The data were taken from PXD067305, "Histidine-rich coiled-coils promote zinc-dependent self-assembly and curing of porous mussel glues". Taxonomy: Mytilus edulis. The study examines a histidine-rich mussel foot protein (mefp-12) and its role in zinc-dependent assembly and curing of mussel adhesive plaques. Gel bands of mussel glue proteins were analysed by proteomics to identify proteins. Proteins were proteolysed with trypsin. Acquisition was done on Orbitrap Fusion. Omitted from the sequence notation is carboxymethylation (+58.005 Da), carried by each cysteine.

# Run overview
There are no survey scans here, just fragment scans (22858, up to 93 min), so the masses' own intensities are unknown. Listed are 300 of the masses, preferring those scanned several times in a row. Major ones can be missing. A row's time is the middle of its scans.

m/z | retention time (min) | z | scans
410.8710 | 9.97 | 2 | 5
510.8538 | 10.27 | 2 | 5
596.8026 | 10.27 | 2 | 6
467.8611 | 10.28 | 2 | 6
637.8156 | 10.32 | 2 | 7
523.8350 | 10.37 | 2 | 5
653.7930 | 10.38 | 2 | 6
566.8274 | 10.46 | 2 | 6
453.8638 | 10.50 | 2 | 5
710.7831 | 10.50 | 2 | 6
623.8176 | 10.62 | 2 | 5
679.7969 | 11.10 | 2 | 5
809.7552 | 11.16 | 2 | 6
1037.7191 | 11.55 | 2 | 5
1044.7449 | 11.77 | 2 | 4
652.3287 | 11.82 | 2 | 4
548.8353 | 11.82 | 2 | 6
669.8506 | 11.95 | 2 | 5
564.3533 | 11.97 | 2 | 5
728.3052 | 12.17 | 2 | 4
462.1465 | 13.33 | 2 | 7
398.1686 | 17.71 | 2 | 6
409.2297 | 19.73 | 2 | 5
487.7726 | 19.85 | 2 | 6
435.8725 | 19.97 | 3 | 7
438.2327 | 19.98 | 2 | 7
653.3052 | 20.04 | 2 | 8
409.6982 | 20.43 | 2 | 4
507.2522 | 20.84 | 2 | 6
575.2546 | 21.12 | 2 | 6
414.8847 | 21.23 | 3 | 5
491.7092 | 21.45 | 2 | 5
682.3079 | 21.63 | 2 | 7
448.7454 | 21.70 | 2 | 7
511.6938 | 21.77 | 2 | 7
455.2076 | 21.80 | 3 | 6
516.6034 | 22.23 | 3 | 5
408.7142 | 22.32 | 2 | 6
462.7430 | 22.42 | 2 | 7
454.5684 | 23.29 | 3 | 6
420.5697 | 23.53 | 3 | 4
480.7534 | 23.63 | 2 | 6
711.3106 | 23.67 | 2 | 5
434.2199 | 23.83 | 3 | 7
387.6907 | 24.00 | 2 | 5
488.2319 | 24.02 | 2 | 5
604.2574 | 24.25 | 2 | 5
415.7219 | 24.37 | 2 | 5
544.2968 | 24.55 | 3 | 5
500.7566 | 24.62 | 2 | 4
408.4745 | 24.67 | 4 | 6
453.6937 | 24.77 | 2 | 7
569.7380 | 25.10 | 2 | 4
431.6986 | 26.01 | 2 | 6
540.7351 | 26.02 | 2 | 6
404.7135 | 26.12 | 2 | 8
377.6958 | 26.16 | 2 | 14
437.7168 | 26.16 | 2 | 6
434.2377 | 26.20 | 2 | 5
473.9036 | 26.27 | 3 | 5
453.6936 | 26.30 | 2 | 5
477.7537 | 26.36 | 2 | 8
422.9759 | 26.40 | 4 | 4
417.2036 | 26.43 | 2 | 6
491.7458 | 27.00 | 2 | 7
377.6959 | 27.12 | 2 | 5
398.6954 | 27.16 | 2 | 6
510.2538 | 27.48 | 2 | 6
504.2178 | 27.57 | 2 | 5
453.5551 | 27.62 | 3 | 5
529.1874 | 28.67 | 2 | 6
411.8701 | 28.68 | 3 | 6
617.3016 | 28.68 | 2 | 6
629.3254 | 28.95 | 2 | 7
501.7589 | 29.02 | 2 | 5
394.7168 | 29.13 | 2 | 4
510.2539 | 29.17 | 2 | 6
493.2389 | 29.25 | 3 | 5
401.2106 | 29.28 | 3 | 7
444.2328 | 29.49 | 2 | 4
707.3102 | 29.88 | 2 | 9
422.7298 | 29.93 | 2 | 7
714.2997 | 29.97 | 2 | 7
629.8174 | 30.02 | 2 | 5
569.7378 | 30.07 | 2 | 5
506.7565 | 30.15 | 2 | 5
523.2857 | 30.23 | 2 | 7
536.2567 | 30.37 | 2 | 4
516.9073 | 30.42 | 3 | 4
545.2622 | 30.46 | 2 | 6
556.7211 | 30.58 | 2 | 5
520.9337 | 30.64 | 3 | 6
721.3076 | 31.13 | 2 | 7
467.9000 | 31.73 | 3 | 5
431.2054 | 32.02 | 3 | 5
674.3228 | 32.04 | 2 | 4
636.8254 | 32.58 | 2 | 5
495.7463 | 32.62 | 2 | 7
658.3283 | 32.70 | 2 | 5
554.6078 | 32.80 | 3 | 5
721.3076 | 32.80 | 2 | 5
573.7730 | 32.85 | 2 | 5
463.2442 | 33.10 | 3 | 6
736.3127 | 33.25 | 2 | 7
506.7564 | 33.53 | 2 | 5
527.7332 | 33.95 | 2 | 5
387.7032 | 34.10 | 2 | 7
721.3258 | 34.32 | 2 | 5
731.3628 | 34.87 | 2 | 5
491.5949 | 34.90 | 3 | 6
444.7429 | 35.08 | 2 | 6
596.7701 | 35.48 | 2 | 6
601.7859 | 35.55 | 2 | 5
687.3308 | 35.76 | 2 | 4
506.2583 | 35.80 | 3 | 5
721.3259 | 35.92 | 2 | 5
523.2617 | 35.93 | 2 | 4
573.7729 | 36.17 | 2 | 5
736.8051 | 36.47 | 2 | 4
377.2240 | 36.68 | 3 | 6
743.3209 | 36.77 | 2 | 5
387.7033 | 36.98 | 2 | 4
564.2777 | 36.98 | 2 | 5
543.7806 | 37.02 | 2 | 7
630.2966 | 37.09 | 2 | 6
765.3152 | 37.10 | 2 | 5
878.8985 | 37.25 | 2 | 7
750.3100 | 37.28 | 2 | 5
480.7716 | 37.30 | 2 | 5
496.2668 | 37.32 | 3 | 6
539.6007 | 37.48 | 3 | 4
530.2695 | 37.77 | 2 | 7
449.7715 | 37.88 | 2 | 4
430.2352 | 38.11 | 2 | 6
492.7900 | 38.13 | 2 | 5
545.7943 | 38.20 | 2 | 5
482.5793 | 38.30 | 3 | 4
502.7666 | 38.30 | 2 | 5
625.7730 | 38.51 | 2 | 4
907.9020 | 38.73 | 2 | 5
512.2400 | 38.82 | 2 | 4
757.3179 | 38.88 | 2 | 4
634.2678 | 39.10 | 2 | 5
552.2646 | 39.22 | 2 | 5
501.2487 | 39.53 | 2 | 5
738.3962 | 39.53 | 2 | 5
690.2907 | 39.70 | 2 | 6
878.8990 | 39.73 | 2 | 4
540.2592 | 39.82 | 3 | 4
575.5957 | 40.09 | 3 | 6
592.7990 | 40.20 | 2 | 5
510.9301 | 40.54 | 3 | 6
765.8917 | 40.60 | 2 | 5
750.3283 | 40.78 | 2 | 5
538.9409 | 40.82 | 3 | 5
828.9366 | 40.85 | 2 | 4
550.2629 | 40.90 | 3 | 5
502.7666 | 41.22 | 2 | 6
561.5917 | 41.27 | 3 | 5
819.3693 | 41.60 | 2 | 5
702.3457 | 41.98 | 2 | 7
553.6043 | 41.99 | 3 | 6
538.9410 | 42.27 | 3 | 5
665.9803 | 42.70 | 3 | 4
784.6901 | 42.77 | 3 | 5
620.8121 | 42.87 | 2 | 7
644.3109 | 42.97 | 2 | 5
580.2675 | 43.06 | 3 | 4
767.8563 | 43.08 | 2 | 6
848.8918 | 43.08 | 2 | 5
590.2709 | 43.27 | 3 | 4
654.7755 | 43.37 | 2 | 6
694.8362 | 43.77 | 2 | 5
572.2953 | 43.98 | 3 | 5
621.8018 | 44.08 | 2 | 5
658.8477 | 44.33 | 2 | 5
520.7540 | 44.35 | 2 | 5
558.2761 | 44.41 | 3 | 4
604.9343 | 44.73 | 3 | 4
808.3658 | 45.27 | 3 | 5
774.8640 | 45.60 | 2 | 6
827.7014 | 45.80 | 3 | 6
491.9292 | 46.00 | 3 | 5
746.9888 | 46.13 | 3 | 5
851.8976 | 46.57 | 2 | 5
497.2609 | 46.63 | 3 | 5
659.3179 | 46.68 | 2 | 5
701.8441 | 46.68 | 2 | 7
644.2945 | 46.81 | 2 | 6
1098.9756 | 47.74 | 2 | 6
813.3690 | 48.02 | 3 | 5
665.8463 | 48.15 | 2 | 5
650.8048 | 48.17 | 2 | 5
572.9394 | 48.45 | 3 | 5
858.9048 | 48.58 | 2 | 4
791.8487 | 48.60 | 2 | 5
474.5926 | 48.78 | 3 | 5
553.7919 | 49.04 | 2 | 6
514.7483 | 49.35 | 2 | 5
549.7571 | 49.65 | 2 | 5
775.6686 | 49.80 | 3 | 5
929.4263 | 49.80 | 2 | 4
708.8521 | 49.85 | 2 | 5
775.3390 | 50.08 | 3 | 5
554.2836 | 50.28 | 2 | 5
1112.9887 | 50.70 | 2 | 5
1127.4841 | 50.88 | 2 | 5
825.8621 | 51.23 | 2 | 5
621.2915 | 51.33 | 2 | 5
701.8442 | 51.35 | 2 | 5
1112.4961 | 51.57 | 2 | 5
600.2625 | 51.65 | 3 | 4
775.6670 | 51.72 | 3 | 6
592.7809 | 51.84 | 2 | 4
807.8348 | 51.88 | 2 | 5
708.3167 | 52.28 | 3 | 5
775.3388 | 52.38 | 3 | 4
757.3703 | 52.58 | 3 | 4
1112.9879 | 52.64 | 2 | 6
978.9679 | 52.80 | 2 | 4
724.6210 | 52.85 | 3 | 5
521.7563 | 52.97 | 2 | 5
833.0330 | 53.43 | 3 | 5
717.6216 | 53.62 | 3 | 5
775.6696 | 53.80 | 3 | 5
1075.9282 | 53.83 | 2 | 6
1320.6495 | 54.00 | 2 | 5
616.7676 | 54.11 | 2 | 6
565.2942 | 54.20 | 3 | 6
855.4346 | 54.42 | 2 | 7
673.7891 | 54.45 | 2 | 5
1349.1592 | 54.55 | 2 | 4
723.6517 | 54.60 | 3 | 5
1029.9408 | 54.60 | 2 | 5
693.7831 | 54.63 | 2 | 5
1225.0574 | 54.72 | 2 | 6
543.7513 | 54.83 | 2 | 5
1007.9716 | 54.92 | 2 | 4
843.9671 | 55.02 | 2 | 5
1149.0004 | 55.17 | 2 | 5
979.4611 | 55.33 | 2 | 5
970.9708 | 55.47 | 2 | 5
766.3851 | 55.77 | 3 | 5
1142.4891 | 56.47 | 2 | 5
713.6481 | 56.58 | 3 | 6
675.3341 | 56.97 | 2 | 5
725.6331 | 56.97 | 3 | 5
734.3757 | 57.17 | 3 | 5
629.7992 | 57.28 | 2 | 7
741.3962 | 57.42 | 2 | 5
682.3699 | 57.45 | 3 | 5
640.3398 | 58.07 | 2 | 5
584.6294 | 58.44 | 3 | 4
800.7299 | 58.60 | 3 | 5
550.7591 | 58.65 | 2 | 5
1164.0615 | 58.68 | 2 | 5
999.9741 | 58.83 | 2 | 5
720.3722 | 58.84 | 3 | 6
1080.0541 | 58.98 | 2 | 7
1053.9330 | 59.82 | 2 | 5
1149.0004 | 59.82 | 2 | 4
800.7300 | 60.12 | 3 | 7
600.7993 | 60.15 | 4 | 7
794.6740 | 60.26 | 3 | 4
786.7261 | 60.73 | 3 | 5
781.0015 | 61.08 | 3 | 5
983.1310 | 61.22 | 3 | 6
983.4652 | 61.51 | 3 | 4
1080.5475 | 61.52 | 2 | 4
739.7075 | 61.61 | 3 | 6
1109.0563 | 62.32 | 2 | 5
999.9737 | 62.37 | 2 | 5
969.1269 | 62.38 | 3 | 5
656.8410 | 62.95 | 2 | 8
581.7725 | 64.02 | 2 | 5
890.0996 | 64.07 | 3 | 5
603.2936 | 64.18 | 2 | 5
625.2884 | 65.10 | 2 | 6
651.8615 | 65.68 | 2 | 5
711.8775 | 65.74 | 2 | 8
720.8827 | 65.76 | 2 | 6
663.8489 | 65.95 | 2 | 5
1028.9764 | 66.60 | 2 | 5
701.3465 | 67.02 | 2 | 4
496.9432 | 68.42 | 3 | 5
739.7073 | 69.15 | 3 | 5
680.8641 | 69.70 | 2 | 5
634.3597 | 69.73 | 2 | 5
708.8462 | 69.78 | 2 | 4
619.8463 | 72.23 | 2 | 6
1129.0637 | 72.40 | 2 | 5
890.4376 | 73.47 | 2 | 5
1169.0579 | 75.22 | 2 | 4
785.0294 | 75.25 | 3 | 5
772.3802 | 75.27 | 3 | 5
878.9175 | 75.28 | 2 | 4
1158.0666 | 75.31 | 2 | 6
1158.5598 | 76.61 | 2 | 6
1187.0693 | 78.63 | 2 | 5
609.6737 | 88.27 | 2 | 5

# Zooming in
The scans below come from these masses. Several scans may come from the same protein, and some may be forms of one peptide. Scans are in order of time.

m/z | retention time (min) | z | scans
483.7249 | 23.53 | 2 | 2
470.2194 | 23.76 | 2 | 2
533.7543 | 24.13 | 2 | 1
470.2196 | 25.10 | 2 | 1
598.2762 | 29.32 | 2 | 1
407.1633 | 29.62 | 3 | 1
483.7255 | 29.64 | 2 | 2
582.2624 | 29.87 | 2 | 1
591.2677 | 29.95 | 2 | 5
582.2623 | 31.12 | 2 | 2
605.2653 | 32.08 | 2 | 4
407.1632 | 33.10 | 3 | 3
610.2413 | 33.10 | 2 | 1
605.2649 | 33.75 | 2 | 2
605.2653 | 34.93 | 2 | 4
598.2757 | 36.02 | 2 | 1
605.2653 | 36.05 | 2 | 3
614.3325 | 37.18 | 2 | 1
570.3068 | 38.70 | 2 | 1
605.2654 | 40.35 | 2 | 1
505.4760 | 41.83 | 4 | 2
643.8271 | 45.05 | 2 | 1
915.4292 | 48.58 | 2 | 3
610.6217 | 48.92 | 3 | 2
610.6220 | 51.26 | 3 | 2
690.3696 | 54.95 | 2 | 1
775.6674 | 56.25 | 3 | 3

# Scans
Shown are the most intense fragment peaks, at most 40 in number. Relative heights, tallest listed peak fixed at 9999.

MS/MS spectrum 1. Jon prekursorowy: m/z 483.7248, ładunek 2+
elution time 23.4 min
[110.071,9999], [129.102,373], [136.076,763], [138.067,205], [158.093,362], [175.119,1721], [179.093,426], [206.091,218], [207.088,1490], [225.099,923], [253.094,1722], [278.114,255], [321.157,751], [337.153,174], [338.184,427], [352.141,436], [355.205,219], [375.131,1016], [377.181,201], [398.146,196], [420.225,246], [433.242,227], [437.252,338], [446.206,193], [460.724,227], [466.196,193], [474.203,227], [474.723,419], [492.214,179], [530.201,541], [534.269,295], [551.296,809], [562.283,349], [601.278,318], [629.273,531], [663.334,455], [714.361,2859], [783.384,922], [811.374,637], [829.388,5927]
ID: HS[Formyl]YNVYR 0.90
Annotated peaks:
110.071 imm H
136.076 imm Y
158.093 y1-17
175.119 y1
225.099 a2
253.094 b2
278.114 int(YN)
321.157 y2-17
338.184 y2
377.181 int(YNV)
398.146 b3-18
420.225 y3-17
437.252 y3
474.723 precursor-18^2
492.214 int(S[Formyl]YNV)
530.201 b4
534.269 y4-17
551.296 y4
601.278 a5
629.273 b5
714.361 y5
811.374 y6-18
829.388 y6

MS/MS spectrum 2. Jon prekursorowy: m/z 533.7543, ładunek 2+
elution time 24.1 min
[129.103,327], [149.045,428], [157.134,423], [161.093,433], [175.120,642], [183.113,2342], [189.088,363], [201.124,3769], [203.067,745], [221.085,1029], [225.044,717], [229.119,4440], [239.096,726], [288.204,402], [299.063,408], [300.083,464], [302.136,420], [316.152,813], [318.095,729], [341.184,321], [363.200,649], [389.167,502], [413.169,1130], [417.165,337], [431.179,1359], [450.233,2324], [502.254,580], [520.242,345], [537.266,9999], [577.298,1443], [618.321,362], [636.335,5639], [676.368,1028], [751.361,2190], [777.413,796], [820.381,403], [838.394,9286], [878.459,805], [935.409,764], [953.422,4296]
ID: LDSDVSSSTR 0.99
Annotated peaks:
161.093 int(ST-28)
175.120 y1
189.088 int(ST)
201.124 a2
203.067 int(DS)
229.119 b2
300.083 int(DSD-18)
302.136 int(SDV)
316.152 b3
318.095 int(DSD)
363.200 y3
389.167 int(SDVS)
413.169 b4-18
417.165 int(DSDV)
431.179 b4
450.233 y4
520.242 y5-17
537.266 y5
618.321 y6-18
636.335 y6
751.361 y7
820.381 y8-18
838.394 y8
935.409 y9-18
953.422 y9

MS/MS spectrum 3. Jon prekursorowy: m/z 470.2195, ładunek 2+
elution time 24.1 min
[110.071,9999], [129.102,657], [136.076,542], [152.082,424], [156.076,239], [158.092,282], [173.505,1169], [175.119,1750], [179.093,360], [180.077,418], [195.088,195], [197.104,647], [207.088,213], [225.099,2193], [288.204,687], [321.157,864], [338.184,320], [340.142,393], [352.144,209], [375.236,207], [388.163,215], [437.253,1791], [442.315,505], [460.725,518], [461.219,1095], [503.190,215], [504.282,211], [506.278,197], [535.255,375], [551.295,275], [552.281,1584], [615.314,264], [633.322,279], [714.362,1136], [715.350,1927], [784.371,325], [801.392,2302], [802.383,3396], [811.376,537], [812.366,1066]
Relative to scan 1, this peptide measures about 27.01 Da lighter. Recurring here: that scan's y1, y2 and y3. Shifted by that mass: scan 1's b4 to 503.190, y6 to 802.383.
ID: HSYN[Deamidated]VYR 0.99
Annotated peaks:
110.071 imm H
136.076 imm Y
158.092 y1-17
175.119 y1
197.104 a2
207.088 b2-18
225.099 b2
321.157 y2-17
338.184 y2
388.163 b3
437.253 y3
461.219 precursor-18^2
503.190 b4
535.255 y4-17
552.281 y4
715.350 y5
784.371 y6-18
802.383 y6

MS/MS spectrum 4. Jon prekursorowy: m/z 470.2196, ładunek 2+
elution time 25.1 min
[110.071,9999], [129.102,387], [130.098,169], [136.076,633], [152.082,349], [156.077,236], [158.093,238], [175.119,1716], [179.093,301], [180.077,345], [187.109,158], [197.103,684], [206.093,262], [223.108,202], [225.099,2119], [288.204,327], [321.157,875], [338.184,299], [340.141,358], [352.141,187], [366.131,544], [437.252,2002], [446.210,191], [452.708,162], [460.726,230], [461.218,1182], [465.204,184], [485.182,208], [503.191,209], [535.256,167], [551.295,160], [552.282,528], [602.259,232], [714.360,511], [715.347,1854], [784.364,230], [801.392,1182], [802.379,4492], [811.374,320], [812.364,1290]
The same precursor as scan 3. Recurring here: that scan's b2, b4, y1, y2, y3, y4, y5 and y6.
ID: HSYN[Deamidated]VYR 0.99
Annotated peaks:
110.071 imm H
136.076 imm Y
158.093 y1-17
175.119 y1
197.103 a2
225.099 b2
321.157 y2-17
338.184 y2
366.131 int(SYN[Deamidated])
437.252 y3
461.218 precursor-18^2
485.182 b4-18
503.191 b4
535.256 y4-17
552.282 y4
602.259 b5
715.347 y5
784.364 y6-18
802.379 y6

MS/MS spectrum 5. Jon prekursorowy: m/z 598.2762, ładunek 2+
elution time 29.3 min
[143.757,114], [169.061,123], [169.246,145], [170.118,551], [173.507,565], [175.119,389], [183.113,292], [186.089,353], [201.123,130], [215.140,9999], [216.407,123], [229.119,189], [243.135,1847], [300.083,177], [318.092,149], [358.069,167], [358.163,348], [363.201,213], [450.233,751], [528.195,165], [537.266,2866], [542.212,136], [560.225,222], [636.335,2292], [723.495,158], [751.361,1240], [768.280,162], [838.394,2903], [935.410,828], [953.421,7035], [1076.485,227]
ID: unknown

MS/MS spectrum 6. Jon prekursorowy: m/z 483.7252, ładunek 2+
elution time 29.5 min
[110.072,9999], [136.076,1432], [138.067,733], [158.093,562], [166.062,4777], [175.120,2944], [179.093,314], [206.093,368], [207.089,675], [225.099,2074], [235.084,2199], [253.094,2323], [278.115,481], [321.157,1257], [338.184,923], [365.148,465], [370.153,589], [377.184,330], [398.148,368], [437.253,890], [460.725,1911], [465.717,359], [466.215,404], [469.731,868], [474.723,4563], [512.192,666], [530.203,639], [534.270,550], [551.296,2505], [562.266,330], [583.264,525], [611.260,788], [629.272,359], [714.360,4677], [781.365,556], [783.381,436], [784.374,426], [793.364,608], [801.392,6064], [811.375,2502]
Same precursor as scan 1, but 6 min later. A modification may sit on another residue here, which would move the fragments between the two sites. Recurring here: that scan's b2, b4, b5, y1, y2, y3, y4 and y5.
ID: [Formyl]-HSYNVYR 0.90
Annotated peaks:
110.072 imm H
136.076 imm Y
138.067 a1
158.093 y1-17
166.062 b1
175.120 y1
225.099 a2
235.084 b2-18
253.094 b2
278.115 int(YN)
321.157 y2-17
338.184 y2
365.148 int(SYN)
377.184 int(YNV)
398.148 b3-18
437.253 y3
474.723 precursor-18^2
512.192 b4-18
530.203 b4
534.270 y4-17
551.296 y4
611.260 b5-18
629.272 b5
714.360 y5
783.381 y6-18
784.374 y6-17
801.392 y6

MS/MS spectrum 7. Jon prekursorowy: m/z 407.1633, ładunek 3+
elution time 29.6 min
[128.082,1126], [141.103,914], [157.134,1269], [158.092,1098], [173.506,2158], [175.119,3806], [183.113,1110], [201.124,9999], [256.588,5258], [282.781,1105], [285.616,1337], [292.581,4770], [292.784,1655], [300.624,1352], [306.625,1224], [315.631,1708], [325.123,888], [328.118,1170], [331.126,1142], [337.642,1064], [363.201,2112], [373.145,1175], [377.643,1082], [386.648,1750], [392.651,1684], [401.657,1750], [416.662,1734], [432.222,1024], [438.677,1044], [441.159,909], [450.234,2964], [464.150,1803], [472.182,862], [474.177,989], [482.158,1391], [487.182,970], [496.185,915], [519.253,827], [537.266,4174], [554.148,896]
Against scan 2, this peptide measures about 152.97 Da heavier. Recurring here: scan 2's y1, y3, y4 and y5.
ID: DLDSDVSSSTR with a calcium ion in place of two protons (+37.947 Da) (unlocalised) 0.90
Annotated peaks:
158.092 y1-17
175.119 y1
201.124 a2
292.784 y8^3
331.126 y9^3
363.201 y3
386.648 y7-17^2
432.222 y4-18
438.677 y8^2
450.234 y4
487.182 y9-18^2
496.185 y9^2
519.253 y5-18
537.266 y5

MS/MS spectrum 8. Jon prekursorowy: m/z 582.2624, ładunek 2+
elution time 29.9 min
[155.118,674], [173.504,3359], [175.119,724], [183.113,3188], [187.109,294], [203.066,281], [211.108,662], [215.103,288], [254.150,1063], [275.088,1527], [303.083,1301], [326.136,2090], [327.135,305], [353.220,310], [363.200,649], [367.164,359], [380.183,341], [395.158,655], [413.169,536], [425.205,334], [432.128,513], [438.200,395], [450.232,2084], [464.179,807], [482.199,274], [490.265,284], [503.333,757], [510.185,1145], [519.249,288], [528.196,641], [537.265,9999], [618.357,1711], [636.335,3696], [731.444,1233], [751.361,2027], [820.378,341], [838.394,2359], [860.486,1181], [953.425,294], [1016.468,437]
Relative to scan 7, the neutral mass is about 55.96 Da lighter. Recurring here: scan 7's y1, y3, y4 and y5.
ID: D[Dehydrated]LDSDVSSSTR 0.85
Annotated peaks:
175.119 y1
183.113 a2
187.109 int(VS)
203.066 int(DS)
211.108 b2
215.103 int(DV)
326.136 b3
363.200 y3
395.158 b4-18
413.169 b4
450.232 y4
510.185 b5-18
519.249 y5-18
528.196 b5
537.265 y5
636.335 y6
751.361 y7
820.378 y8-18
838.394 y8
953.425 y9

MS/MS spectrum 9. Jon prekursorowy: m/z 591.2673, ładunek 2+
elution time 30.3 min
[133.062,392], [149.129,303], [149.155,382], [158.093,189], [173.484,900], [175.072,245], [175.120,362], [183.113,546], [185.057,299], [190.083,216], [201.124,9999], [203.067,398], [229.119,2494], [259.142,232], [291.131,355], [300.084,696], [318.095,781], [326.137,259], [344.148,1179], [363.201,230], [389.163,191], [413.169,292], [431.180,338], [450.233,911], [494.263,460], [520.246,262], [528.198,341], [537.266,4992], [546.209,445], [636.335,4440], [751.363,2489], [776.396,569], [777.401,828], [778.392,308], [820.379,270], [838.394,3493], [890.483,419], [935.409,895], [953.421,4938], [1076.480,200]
Compared with scan 8, this peptide measures about 18.01 Da heavier. The peaks in common include that scan's y1, y3, y4, y5, y6, y7, y8 and y9. Moved by the same mass: scan 8's b2 to 229.119, b3 to 344.148, b4 to 431.180, b5 to 546.209.
ID: DLDSDVSSSTR 0.99
Annotated peaks:
158.093 y1-17
175.072 int(SS)
175.120 y1
185.057 int(DS-18)
201.124 a2
203.067 int(DS)
229.119 b2
259.142 y2-17
300.084 int(DSD-18)
318.095 int(DSD)
326.137 b3-18
344.148 b3
363.201 y3
413.169 b4-18
431.180 b4
450.233 y4
528.198 b5-18
537.266 y5
546.209 b5
636.335 y6
751.363 y7
820.379 y8-18
838.394 y8
935.409 y9-18
953.421 y9

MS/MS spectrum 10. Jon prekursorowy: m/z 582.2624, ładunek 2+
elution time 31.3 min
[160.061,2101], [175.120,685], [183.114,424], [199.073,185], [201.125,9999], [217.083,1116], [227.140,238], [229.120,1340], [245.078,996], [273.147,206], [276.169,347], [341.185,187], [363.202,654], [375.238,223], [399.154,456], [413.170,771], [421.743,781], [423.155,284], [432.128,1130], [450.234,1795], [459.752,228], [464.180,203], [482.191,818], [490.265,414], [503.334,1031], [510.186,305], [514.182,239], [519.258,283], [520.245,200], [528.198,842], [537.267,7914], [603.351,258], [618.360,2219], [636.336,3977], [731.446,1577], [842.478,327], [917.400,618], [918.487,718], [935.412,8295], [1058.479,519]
ID: DLDSD[Dehydrated]VSSSTR 0.40 or DLD[Dehydrated]SDVSSSTR 0.40 or DLDS[Dehydrated]DVSSSTR 0.10
Annotated peaks (top candidate):
175.120 y1
201.125 a2
229.120 b2
276.169 y2
363.202 y3
399.154 int(DSD[Dehydrated]V)
413.170 b4-18
450.234 y4
510.186 b5-18
519.258 y5-18
520.245 y5-17
528.198 b5
537.267 y5
636.336 y6
917.400 y9-18
935.412 y9

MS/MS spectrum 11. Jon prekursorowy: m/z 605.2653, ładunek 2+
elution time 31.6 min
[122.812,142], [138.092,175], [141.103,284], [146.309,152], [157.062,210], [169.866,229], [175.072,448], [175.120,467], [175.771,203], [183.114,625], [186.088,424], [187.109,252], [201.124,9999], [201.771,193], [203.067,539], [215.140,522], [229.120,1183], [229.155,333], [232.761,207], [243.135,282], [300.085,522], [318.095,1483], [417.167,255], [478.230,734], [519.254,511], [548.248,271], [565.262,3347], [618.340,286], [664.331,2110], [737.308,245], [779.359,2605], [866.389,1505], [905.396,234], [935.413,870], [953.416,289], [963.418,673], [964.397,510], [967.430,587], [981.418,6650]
ID: DLDSDVSS[Formyl]STR 0.30 or DLDSDVSSS[Formyl]TR 0.30 or DLDSDVSSST[Formyl]R 0.20
Annotated peaks (top candidate):
175.072 int(DS-28)
175.120 y1
187.109 int(VS)
201.124 a2
203.067 int(DS)
229.120 b2
300.085 int(DSD-18)
318.095 int(DSD)
417.167 int(DSDV)
478.230 y4
565.262 y5
664.331 y6
779.359 y7
866.389 y8
964.397 y9-17
981.418 y9

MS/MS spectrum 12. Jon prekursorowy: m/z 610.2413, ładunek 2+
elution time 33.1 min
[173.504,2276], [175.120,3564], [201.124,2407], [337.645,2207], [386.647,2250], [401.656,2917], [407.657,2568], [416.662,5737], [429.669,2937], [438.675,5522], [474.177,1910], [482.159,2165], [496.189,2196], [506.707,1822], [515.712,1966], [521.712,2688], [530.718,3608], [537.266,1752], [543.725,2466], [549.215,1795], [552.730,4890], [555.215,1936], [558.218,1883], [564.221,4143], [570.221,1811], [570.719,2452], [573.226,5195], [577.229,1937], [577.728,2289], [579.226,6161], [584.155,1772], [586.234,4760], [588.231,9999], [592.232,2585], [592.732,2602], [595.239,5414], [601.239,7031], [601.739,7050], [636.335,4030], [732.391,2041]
The same neutral mass as scan 7, at another charge, but 3 min later. The peaks in common include that scan's y1, y5, y8^2 and y9^2.
ID: DLDSDVSSSTR + a calcium ion in place of two protons (+37.947 Da) (site open) 0.90
Annotated peaks:
175.120 y1
201.124 a2
386.647 y7-17^2
429.669 y8-18^2
438.675 y8^2
496.189 y9^2
537.266 y5
543.725 y10-18^2
552.730 y10^2
584.155 b5
601.239 precursor-18^2
601.739 precursor-18^2 13C
636.335 y6

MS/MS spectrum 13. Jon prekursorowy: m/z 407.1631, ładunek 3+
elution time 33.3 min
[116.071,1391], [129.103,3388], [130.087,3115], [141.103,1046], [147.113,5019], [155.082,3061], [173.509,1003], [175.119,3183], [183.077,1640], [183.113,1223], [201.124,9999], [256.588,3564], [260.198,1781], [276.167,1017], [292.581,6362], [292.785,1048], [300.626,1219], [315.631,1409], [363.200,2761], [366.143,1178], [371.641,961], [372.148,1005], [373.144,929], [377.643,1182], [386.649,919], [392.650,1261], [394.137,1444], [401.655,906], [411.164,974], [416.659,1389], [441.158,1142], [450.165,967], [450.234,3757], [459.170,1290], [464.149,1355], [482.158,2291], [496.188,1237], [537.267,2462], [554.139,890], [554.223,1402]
The same neutral mass as scan 12, at another charge and at about the same time. The peaks in common include that scan's y1, y5 and y9^2.
ID: DLDSDVSSSTR with a calcium ion in place of two protons (+37.947 Da); the site is not settled 0.90
Annotated peaks:
175.119 y1
201.124 a2
276.167 y2
292.785 y8^3
363.200 y3
386.649 y7-17^2
450.234 y4
496.188 y9^2
537.267 y5

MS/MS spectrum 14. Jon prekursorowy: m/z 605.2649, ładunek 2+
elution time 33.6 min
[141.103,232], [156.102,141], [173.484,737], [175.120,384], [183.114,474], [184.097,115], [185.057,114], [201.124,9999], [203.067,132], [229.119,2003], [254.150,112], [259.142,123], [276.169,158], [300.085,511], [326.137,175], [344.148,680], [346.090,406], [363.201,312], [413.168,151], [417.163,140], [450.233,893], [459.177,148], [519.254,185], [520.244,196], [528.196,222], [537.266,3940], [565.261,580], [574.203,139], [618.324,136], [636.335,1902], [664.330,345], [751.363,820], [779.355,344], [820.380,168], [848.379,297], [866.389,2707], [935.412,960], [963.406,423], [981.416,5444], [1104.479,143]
Against scan 9, the neutral mass is about 28.00 Da heavier. Recurring here: that scan's b2, b3, y1, y3, y4, y5, y6 and y7. Shifted by that mass: that scan's b4 to 459.177, b5 to 574.203, y8 to 866.389, y9 to 981.416.
ID: DLDS[Formyl]DVSSSTR 0.90
Annotated peaks:
175.120 y1
201.124 a2
229.119 b2
259.142 y2-17
276.169 y2
326.137 b3-18
344.148 b3
346.090 int(DS[Formyl]D)
363.201 y3
417.163 int(S[Formyl]DVS)
450.233 y4
459.177 b4
519.254 y5-18
520.244 y5-17
537.266 y5
574.203 b5
618.324 y6-18
636.335 y6
751.363 y7
848.379 y8-18
866.389 y8
963.406 y9-18
981.416 y9

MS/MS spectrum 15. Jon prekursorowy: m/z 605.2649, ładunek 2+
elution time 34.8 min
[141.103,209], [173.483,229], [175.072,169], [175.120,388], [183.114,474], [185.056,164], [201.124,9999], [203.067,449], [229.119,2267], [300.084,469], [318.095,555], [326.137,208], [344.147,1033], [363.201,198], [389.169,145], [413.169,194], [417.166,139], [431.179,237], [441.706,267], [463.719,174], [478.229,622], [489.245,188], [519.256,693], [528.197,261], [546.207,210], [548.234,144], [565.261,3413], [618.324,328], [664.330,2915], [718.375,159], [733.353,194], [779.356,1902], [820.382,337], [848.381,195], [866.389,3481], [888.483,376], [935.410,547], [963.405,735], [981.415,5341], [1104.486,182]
The same precursor as scan 14. A modification may sit on another residue here, which would move the fragments between the two sites. Shared peaks include scan 14's b2, b3, y1, y3, y8 and y9.
ID: DLDSDVSS[Formyl]STR 0.80
Annotated peaks:
175.072 int(DS-28)
175.120 y1
185.056 int(DS-18)
201.124 a2
203.067 int(DS)
229.119 b2
300.084 int(DSD-18)
318.095 int(DSD)
326.137 b3-18
344.147 b3
363.201 y3
389.169 int(SDVS)
413.169 b4-18
417.166 int(DSDV)
431.179 b4
478.229 y4
528.197 b5-18
546.207 b5
548.234 y5-17
565.261 y5
664.330 y6
779.356 y7
848.381 y8-18
866.389 y8
963.405 y9-18
981.415 y9

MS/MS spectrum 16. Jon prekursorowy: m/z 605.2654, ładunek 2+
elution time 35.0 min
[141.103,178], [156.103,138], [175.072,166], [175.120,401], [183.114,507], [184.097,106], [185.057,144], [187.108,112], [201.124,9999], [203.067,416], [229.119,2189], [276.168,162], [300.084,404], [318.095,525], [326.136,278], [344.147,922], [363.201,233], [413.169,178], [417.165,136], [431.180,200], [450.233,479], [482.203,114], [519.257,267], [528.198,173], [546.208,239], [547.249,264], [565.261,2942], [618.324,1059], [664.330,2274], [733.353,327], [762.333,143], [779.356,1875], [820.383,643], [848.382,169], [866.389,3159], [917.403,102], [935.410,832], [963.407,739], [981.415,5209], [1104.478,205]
The same precursor as scan 14. A modification may sit on another residue here, which would move the fragments between the two sites. Shared peaks include that scan's b2, b3, y1, y2, y3, y4, y8 and y9.
ID: DLDSDVS[Formyl]SSTR 0.90
Annotated peaks:
175.072 int(SS)
175.120 y1
185.057 int(DS-18)
201.124 a2
203.067 int(DS)
229.119 b2
276.168 y2
300.084 int(DSD-18)
318.095 int(DSD)
326.136 b3-18
344.147 b3
363.201 y3
413.169 b4-18
417.165 int(DSDV)
431.180 b4
450.233 y4
482.203 y9-18^2
528.198 b5-18
546.208 b5
547.249 y5-18
565.261 y5
664.330 y6
762.333 y7-17
779.356 y7
848.382 y8-18
866.389 y8
963.407 y9-18
981.415 y9

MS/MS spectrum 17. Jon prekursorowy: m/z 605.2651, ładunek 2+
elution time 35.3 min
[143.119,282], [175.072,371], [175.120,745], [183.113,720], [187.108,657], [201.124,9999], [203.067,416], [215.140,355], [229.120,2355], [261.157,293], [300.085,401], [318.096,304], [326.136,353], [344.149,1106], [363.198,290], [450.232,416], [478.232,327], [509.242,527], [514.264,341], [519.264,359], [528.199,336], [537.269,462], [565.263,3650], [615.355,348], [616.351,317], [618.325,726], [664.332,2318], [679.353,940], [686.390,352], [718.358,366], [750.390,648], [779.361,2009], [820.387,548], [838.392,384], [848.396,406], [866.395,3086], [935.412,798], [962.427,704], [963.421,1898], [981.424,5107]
ID: DLDSDVS[Formyl]SSTR 0.45 or DLDSDVSS[Formyl]STR 0.35 or DLDSDVSSS[Formyl]TR 0.05
Annotated peaks (top candidate):
175.072 int(SS)
175.120 y1
201.124 a2
203.067 int(DS)
229.120 b2
300.085 int(DSD-18)
318.096 int(DSD)
326.136 b3-18
344.149 b3
363.198 y3
450.232 y4
528.199 b5-18
565.263 y5
664.332 y6
779.361 y7
866.395 y8
963.421 y9-18
981.424 y9

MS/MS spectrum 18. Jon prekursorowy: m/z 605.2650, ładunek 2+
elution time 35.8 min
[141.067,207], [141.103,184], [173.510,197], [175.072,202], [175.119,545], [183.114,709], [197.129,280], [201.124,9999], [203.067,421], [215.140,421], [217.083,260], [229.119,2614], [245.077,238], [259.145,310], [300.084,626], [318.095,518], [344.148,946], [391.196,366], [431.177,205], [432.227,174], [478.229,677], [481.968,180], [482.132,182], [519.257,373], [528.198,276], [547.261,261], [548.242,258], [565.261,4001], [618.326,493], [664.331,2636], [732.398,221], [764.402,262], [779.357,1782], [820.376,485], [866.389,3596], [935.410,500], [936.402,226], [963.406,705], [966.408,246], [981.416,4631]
The same precursor as scan 14, but 2 min later. A modification may sit on another residue here, which would move the fragments between the two sites. Recurring here: that scan's b2, b3, y1, y8 and y9.
ID: DLDSDVSSS[Formyl]TR 0.65 or DLDSDVSSST[Formyl]R 0.20
Annotated peaks (top candidate):
175.072 int(SS)
175.119 y1
201.124 a2
203.067 int(DS)
217.083 int(S[Formyl]T)
229.119 b2
259.145 y2-17
300.084 int(DSD-18)
318.095 int(DSD)
344.148 b3
391.196 y3
431.177 b4
478.229 y4
528.198 b5-18
565.261 y5
664.331 y6
779.357 y7
866.389 y8
963.406 y9-18
981.416 y9

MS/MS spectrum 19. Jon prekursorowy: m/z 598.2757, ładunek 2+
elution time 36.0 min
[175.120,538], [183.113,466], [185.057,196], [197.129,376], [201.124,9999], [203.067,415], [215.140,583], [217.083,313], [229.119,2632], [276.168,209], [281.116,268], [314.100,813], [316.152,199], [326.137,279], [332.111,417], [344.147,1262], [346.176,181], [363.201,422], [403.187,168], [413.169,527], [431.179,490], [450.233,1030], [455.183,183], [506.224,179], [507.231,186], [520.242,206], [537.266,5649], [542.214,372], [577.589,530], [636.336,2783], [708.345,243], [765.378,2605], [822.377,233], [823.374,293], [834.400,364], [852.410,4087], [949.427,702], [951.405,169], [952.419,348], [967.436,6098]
ID: no confident match

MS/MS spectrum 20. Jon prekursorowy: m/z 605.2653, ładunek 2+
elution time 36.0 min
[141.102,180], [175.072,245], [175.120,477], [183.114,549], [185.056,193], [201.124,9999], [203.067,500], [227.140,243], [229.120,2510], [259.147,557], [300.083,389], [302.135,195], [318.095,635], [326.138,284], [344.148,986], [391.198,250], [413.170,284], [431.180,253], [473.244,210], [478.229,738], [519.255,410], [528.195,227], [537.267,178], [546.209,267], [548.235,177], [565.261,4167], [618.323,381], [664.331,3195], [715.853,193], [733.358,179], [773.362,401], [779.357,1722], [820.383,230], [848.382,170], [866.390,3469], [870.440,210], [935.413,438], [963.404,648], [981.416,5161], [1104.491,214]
The same precursor as scan 16. A modification may sit on another residue here, which would move the fragments between the two sites. Recurring here: that scan's b4, b5, y1, y5, y6, y7, y8 and y9.
ID: DLDSDVSSS[Formyl]TR 0.60 or DLDSDVSSST[Formyl]R 0.25
Annotated peaks (top candidate):
175.072 int(SS)
175.120 y1
185.056 int(DS-18)
201.124 a2
203.067 int(DS)
229.120 b2
300.083 int(DSD-18)
302.135 int(SDV)
318.095 int(DSD)
326.138 b3-18
344.148 b3
391.198 y3
413.170 b4-18
431.180 b4
478.229 y4
528.195 b5-18
546.209 b5
548.235 y5-17
565.261 y5
664.331 y6
779.357 y7
848.382 y8-18
866.390 y8
963.404 y9-18
981.416 y9

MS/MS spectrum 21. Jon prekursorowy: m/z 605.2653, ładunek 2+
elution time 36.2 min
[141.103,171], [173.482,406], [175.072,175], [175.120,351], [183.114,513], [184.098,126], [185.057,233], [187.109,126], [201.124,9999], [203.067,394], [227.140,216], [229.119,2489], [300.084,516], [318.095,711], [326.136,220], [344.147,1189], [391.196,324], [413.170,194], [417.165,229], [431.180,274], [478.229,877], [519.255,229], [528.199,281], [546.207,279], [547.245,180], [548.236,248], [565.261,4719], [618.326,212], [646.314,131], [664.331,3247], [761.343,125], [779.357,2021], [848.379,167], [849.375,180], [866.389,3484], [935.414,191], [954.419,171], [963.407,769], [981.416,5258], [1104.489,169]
Same precursor as scan 16. A modification may sit on another residue here, which would move the fragments between the two sites. The peaks in common include that scan's b4, b5, y1, y5, y6, y7, y8 and y9.
ID: DLDSDVSSS[Formyl]TR 0.50 or DLDSDVSSST[Formyl]R 0.35
Annotated peaks (top candidate):
175.072 int(SS)
175.120 y1
185.057 int(DS-18)
187.109 int(VS)
201.124 a2
203.067 int(DS)
229.119 b2
300.084 int(DSD-18)
318.095 int(DSD)
326.136 b3-18
344.147 b3
391.196 y3
413.170 b4-18
417.165 int(DSDV)
431.180 b4
478.229 y4
528.199 b5-18
546.207 b5
547.245 y5-18
548.236 y5-17
565.261 y5
646.314 y6-18
664.331 y6
761.343 y7-18
779.357 y7
848.379 y8-18
849.375 y8-18 13C
866.389 y8
963.407 y9-18
981.416 y9

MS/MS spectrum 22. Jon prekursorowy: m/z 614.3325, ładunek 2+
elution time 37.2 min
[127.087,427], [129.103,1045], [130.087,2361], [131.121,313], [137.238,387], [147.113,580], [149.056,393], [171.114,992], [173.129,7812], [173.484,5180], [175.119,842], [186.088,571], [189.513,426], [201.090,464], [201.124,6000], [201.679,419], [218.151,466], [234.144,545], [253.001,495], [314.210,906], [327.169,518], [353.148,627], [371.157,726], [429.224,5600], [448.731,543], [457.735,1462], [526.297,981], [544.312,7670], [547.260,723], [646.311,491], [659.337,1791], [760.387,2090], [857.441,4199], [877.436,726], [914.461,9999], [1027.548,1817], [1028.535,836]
ID: SLIGPTDPTQAK 0.99
Annotated peaks:
129.103 y1-18
130.087 y1-17
147.113 y1
171.114 int(IG)
173.129 a2
201.124 b2
218.151 y2
314.210 b3
327.169 int(PTQ)
371.157 int(GPTD)
429.224 y8^2
448.731 y9-18^2
457.735 y9^2
526.297 y5-18
544.312 y5
659.337 y6
760.387 y7
857.441 y8
914.461 y9
1027.548 y10

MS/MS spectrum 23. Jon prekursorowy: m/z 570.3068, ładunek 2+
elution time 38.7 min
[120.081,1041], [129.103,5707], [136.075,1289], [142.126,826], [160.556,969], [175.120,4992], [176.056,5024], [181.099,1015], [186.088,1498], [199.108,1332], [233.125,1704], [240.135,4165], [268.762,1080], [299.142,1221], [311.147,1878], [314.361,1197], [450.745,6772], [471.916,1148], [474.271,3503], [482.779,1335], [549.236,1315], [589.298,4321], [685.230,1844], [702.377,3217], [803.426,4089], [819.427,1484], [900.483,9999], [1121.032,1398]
ID: [Gln->pyro-Glu]-QKPTLDAIDR 0.99
Annotated peaks:
175.120 y1
181.099 int(PT-18)
199.108 int(PT)
240.135 b2
450.745 y8^2
474.271 y4
589.298 y5
702.377 y6
803.426 y7
900.483 y8

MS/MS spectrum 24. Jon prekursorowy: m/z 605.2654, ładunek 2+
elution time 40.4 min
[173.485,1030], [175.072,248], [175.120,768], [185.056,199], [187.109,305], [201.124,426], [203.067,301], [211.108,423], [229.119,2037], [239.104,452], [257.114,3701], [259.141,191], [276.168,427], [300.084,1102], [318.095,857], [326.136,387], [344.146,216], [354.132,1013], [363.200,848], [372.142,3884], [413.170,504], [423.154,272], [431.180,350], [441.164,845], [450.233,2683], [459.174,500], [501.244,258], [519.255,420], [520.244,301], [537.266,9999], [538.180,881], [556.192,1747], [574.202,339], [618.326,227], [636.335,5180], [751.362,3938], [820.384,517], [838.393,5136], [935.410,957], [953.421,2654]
Same precursor as scan 16, but 5 min later. A modification may sit on another residue here, which would move the fragments between the two sites. Shared peaks include scan 16's y1, y2, y3 and y4.
ID: [Formyl]-DLDSDVSSSTR 0.85
Annotated peaks:
175.072 int(SS)
175.120 y1
185.056 int(DS-18)
187.109 int(VS)
203.067 int(DS)
229.119 a2
239.104 b2-18
257.114 b2
259.141 y2-17
276.168 y2
300.084 int(DSD-18)
318.095 int(DSD)
344.146 a3
354.132 b3-18
363.200 y3
372.142 b3
431.180 a4
441.164 b4-18
450.233 y4
459.174 b4
519.255 y5-18
520.244 y5-17
537.266 y5
556.192 b5-18
574.202 b5
618.326 y6-18
636.335 y6
751.362 y7
820.384 y8-18
838.393 y8
935.410 y9-18
953.421 y9

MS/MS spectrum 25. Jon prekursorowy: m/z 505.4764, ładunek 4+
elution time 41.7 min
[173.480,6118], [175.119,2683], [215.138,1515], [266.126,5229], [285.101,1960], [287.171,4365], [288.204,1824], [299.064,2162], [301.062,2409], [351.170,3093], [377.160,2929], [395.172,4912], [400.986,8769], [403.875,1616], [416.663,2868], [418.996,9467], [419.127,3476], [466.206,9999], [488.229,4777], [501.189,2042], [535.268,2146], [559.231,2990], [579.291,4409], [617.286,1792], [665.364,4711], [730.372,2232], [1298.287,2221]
ID: unknown

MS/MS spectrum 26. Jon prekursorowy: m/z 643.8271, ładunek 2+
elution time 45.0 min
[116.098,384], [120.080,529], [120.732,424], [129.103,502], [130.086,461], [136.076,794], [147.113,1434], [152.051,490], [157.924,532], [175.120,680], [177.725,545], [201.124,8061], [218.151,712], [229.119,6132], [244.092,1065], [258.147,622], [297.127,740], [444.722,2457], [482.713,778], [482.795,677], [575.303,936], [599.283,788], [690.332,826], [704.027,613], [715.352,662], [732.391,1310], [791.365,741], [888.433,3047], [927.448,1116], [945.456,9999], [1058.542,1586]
ID: DLIGPTDVEEAK 0.99
Annotated peaks:
129.103 y1-18
130.086 y1-17
147.113 y1
201.124 a2
218.151 y2
229.119 b2
444.722 y8^2
575.303 y5
690.332 y6
888.433 y8
927.448 y9-18
945.456 y9
1058.542 y10

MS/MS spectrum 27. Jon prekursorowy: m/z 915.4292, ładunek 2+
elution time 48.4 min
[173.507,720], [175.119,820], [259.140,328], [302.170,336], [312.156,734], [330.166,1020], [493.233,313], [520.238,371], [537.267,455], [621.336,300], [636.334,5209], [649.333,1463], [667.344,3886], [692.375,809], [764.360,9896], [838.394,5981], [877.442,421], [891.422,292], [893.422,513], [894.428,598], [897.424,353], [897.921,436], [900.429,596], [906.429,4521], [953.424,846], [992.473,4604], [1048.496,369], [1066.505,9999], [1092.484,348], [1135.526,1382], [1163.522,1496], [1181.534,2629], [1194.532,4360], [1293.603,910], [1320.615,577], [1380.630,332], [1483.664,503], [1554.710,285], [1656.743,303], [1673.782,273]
Against scan 9, this peptide measures about 648.32 Da heavier. Shared peaks include scan 9's y1, y5, y6, y8 and y9. Shifted by that mass: scan 9's b2 to 877.442 (b7 here), b3 to 992.473 (b8 here), b5 to 1194.532 (b10 here).
ID: [Acetyl]-SSLYRDLDSDVSSSTR 0.99
Annotated peaks:
175.119 y1
259.140 y2-17
302.170 a3
312.156 b3-18
330.166 b3
493.233 b4
520.238 y5-17
537.267 y5
621.336 a5
636.334 y6
649.333 b5
764.360 b6
838.394 y8
877.442 b7
906.429 precursor-18^2
953.424 y9
992.473 b8
1048.496 y10-18
1066.505 y10
1163.522 y11-18
1181.534 y11
1194.532 b10
1293.603 b11
1320.615 y12-17
1380.630 b12
1483.664 y13-17
1554.710 b14

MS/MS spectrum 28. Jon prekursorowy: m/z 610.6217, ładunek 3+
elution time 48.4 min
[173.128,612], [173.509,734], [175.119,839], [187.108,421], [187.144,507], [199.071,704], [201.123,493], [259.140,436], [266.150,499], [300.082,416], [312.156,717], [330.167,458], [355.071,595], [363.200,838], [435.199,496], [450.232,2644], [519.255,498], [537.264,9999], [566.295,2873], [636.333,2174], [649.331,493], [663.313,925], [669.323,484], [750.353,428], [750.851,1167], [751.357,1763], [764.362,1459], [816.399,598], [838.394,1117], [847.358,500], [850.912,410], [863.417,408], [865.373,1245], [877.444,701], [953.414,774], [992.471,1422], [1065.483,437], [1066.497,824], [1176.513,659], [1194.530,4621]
The same neutral mass as scan 27, in a different charge state and at about the same time. Recurring here: that scan's b8, b10, y1, y5, y6, y8, y9 and y10.
ID: [Acetyl]-SSLYRDLDSDVSSSTR 0.99
Annotated peaks:
173.128 int(SL-28)
175.119 y1
187.108 int(VS)
199.071 b2-18
201.123 int(SL)
259.140 y2-17
312.156 b3-18
330.167 b3
363.200 y3
435.199 int(YRD)
450.232 y4
519.255 y5-18
537.264 y5
636.333 y6
649.331 b5
669.323 y12^2
750.851 y13^2
751.357 y7
764.362 b6
838.394 y8
850.912 y15^2
877.444 b7
953.414 y9
992.471 b8
1066.497 y10
1176.513 b10-18
1194.530 b10

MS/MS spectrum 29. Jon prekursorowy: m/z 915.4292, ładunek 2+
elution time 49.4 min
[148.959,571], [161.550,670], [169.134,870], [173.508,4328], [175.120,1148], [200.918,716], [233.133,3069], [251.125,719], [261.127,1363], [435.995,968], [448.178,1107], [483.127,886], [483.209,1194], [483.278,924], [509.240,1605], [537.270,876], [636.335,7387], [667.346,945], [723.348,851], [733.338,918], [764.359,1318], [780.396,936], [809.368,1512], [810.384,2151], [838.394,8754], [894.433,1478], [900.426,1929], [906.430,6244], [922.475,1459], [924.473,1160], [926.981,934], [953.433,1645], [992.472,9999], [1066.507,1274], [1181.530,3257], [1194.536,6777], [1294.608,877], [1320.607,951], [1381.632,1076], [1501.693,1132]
Same precursor as scan 27. Shared peaks include scan 27's b10, y1, y5, y6, y8, y9, y10 and y11.
ID: [Acetyl]-SSLYRDLDSDVSSSTR 0.90
Annotated peaks:
175.120 y1
537.270 y5
636.335 y6
764.359 b6
838.394 y8
906.430 precursor-18^2
953.433 y9
992.472 b8
1066.507 y10
1181.530 y11
1194.536 b10
1320.607 y12-17

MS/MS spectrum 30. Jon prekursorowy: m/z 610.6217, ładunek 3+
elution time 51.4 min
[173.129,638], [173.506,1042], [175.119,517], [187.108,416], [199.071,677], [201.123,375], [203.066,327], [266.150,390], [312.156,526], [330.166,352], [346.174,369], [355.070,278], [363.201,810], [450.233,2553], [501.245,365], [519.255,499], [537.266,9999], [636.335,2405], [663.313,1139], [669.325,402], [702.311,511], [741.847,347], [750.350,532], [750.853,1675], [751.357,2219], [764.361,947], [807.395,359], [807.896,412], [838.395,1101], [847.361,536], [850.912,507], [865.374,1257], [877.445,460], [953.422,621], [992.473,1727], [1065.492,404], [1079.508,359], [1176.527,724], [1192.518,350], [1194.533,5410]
The same precursor as scan 28, but 3 min later. The peaks in common include that scan's y5, y6, y7, y8, y9, y12^2, y13^2 and y15^2.
ID: [Acetyl]-SSLYRDLDSDVSSSTR 0.99
Annotated peaks:
173.129 int(SL-28)
175.119 y1
187.108 int(VS)
199.071 b2-18
201.123 int(SL)
203.066 int(DS)
312.156 b3-18
330.166 b3
346.174 y3-17
363.201 y3
450.233 y4
519.255 y5-18
537.266 y5
636.335 y6
669.325 y12^2
741.847 y13-18^2
750.853 y13^2
751.357 y7
764.361 b6
807.395 y14^2
807.896 y14^2 13C
838.395 y8
850.912 y15^2
877.445 b7
953.422 y9
992.473 b8
1079.508 b9
1176.527 b10-18
1194.533 b10

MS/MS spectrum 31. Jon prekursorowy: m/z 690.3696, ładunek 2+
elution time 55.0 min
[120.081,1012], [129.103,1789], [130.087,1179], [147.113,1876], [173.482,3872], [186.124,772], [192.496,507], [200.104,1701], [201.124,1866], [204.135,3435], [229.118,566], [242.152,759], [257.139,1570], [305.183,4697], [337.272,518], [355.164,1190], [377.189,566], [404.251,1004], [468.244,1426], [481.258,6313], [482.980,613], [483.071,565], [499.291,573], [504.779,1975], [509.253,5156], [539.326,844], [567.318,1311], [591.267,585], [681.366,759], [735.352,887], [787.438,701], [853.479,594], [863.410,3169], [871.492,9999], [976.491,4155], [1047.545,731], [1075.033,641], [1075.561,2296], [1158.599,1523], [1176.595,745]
ID: [Gln->pyro-Glu]-QLFHPEQLVTGK 0.99
Annotated peaks:
120.081 imm F
129.103 y1-18
130.087 y1-17
147.113 y1
186.124 y2-18
201.124 int(VT)
204.135 y2
242.152 int(QL)
305.183 y3
355.164 b3-17
404.251 y4
468.244 int(PEQL)
481.258 a4
504.779 y9^2
509.253 b4
567.318 int(PEQLV)
681.366 precursor-18^2
735.352 b6
853.479 y8-18
863.410 b7
871.492 y8
976.491 b8
1075.561 b9
1158.599 b10-18

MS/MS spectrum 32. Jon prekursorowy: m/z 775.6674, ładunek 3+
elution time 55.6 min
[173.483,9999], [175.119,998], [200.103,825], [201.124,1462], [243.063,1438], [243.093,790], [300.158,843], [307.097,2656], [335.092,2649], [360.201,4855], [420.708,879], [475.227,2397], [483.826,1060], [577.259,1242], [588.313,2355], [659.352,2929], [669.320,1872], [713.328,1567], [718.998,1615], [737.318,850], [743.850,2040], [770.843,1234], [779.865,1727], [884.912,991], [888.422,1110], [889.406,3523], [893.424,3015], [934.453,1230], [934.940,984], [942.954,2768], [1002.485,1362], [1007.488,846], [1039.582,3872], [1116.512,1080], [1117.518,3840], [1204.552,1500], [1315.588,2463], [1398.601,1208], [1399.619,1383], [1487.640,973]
ID: none found

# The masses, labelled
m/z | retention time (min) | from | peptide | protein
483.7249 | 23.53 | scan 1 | HS[Formyl]YNVYR | Paramyosin (A0A8S3RM96)
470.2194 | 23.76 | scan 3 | HSYN[Deamidated]VYR | Paramyosin (A0A8S3RM96)
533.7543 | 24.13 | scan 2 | LDSDVSSSTR | Paramyosin (A0A8S3RM96)
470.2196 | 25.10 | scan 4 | HSYN[Deamidated]VYR | Paramyosin (A0A8S3RM96)
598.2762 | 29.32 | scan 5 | unknown | -
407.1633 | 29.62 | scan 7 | DLDSDVSSSTR with a calcium ion in place of two protons (+37.947 Da) (unlocalised) | Paramyosin (A0A8S3RM96)
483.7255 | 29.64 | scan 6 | [Formyl]-HSYNVYR | Paramyosin (A0A8S3RM96)
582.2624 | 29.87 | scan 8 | D[Dehydrated]LDSDVSSSTR | Paramyosin (A0A8S3RM96)
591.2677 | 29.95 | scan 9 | DLDSDVSSSTR | Paramyosin (A0A8S3RM96)
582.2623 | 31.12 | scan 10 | DLDSD[Dehydrated]VSSSTR (site uncertain) | Paramyosin (A0A8S3RM96)
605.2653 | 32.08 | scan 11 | DLDSDVSS[Formyl]STR (site uncertain) | Paramyosin (A0A8S3RM96)
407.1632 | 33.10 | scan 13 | DLDSDVSSSTR plus a calcium ion in place of two protons (+37.947 Da), site not determined | Paramyosin (A0A8S3RM96)
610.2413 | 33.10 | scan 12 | DLDSDVSSSTR plus a calcium ion in place of two protons (+37.947 Da), site not determined | Paramyosin (A0A8S3RM96)
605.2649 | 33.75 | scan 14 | DLDS[Formyl]DVSSSTR | Paramyosin (A0A8S3RM96)
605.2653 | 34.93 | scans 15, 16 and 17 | DLDSDVS[Formyl]SSTR | Paramyosin (A0A8S3RM96)
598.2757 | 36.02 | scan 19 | unknown | -
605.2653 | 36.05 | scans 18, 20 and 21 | DLDSDVSSS[Formyl]TR (site uncertain) | Paramyosin (A0A8S3RM96)
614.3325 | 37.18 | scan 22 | SLIGPTDPTQAK | NME8 (A0A8S3QGN5)
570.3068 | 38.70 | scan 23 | [Gln->pyro-Glu]-QKPTLDAIDR | Transglutaminase-like domain-containing protein (A0A8S3PUC9)
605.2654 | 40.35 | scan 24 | [Formyl]-DLDSDVSSSTR | Paramyosin (A0A8S3RM96)
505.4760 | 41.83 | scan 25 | unknown | -
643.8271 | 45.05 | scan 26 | DLIGPTDVEEAK | NME8 (A0A8S3QGN5)
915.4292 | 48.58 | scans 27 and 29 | [Acetyl]-SSLYRDLDSDVSSSTR | Paramyosin (A0A8S3RM96)
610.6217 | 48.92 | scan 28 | [Acetyl]-SSLYRDLDSDVSSSTR | Paramyosin (A0A8S3RM96)
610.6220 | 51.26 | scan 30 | [Acetyl]-SSLYRDLDSDVSSSTR | Paramyosin (A0A8S3RM96)
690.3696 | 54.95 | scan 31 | [Gln->pyro-Glu]-QLFHPEQLVTGK | Tubulin alpha chain (A0A8S3TAK1)
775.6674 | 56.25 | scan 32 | unknown | -

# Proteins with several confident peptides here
- Scans 1, 2, 3, 4, 6, 7, 8, 9, 10, 11, 12, 13, 14, 16, 17, 18, 20, 21, 24, 27, 28, 29 and 30: 4 peptides of Paramyosin (MEDL_24660, A0A8S3RM96). These scans cover residues 2-17 and 21-27 of its 869 residues. Scan 15 may belong here too.
- Scans 22 and 26: 2 peptides of NME8 (MEDL_10408, A0A8S3QGN5). These scans cover residues 260-271 and 499-510 of its 792 residues.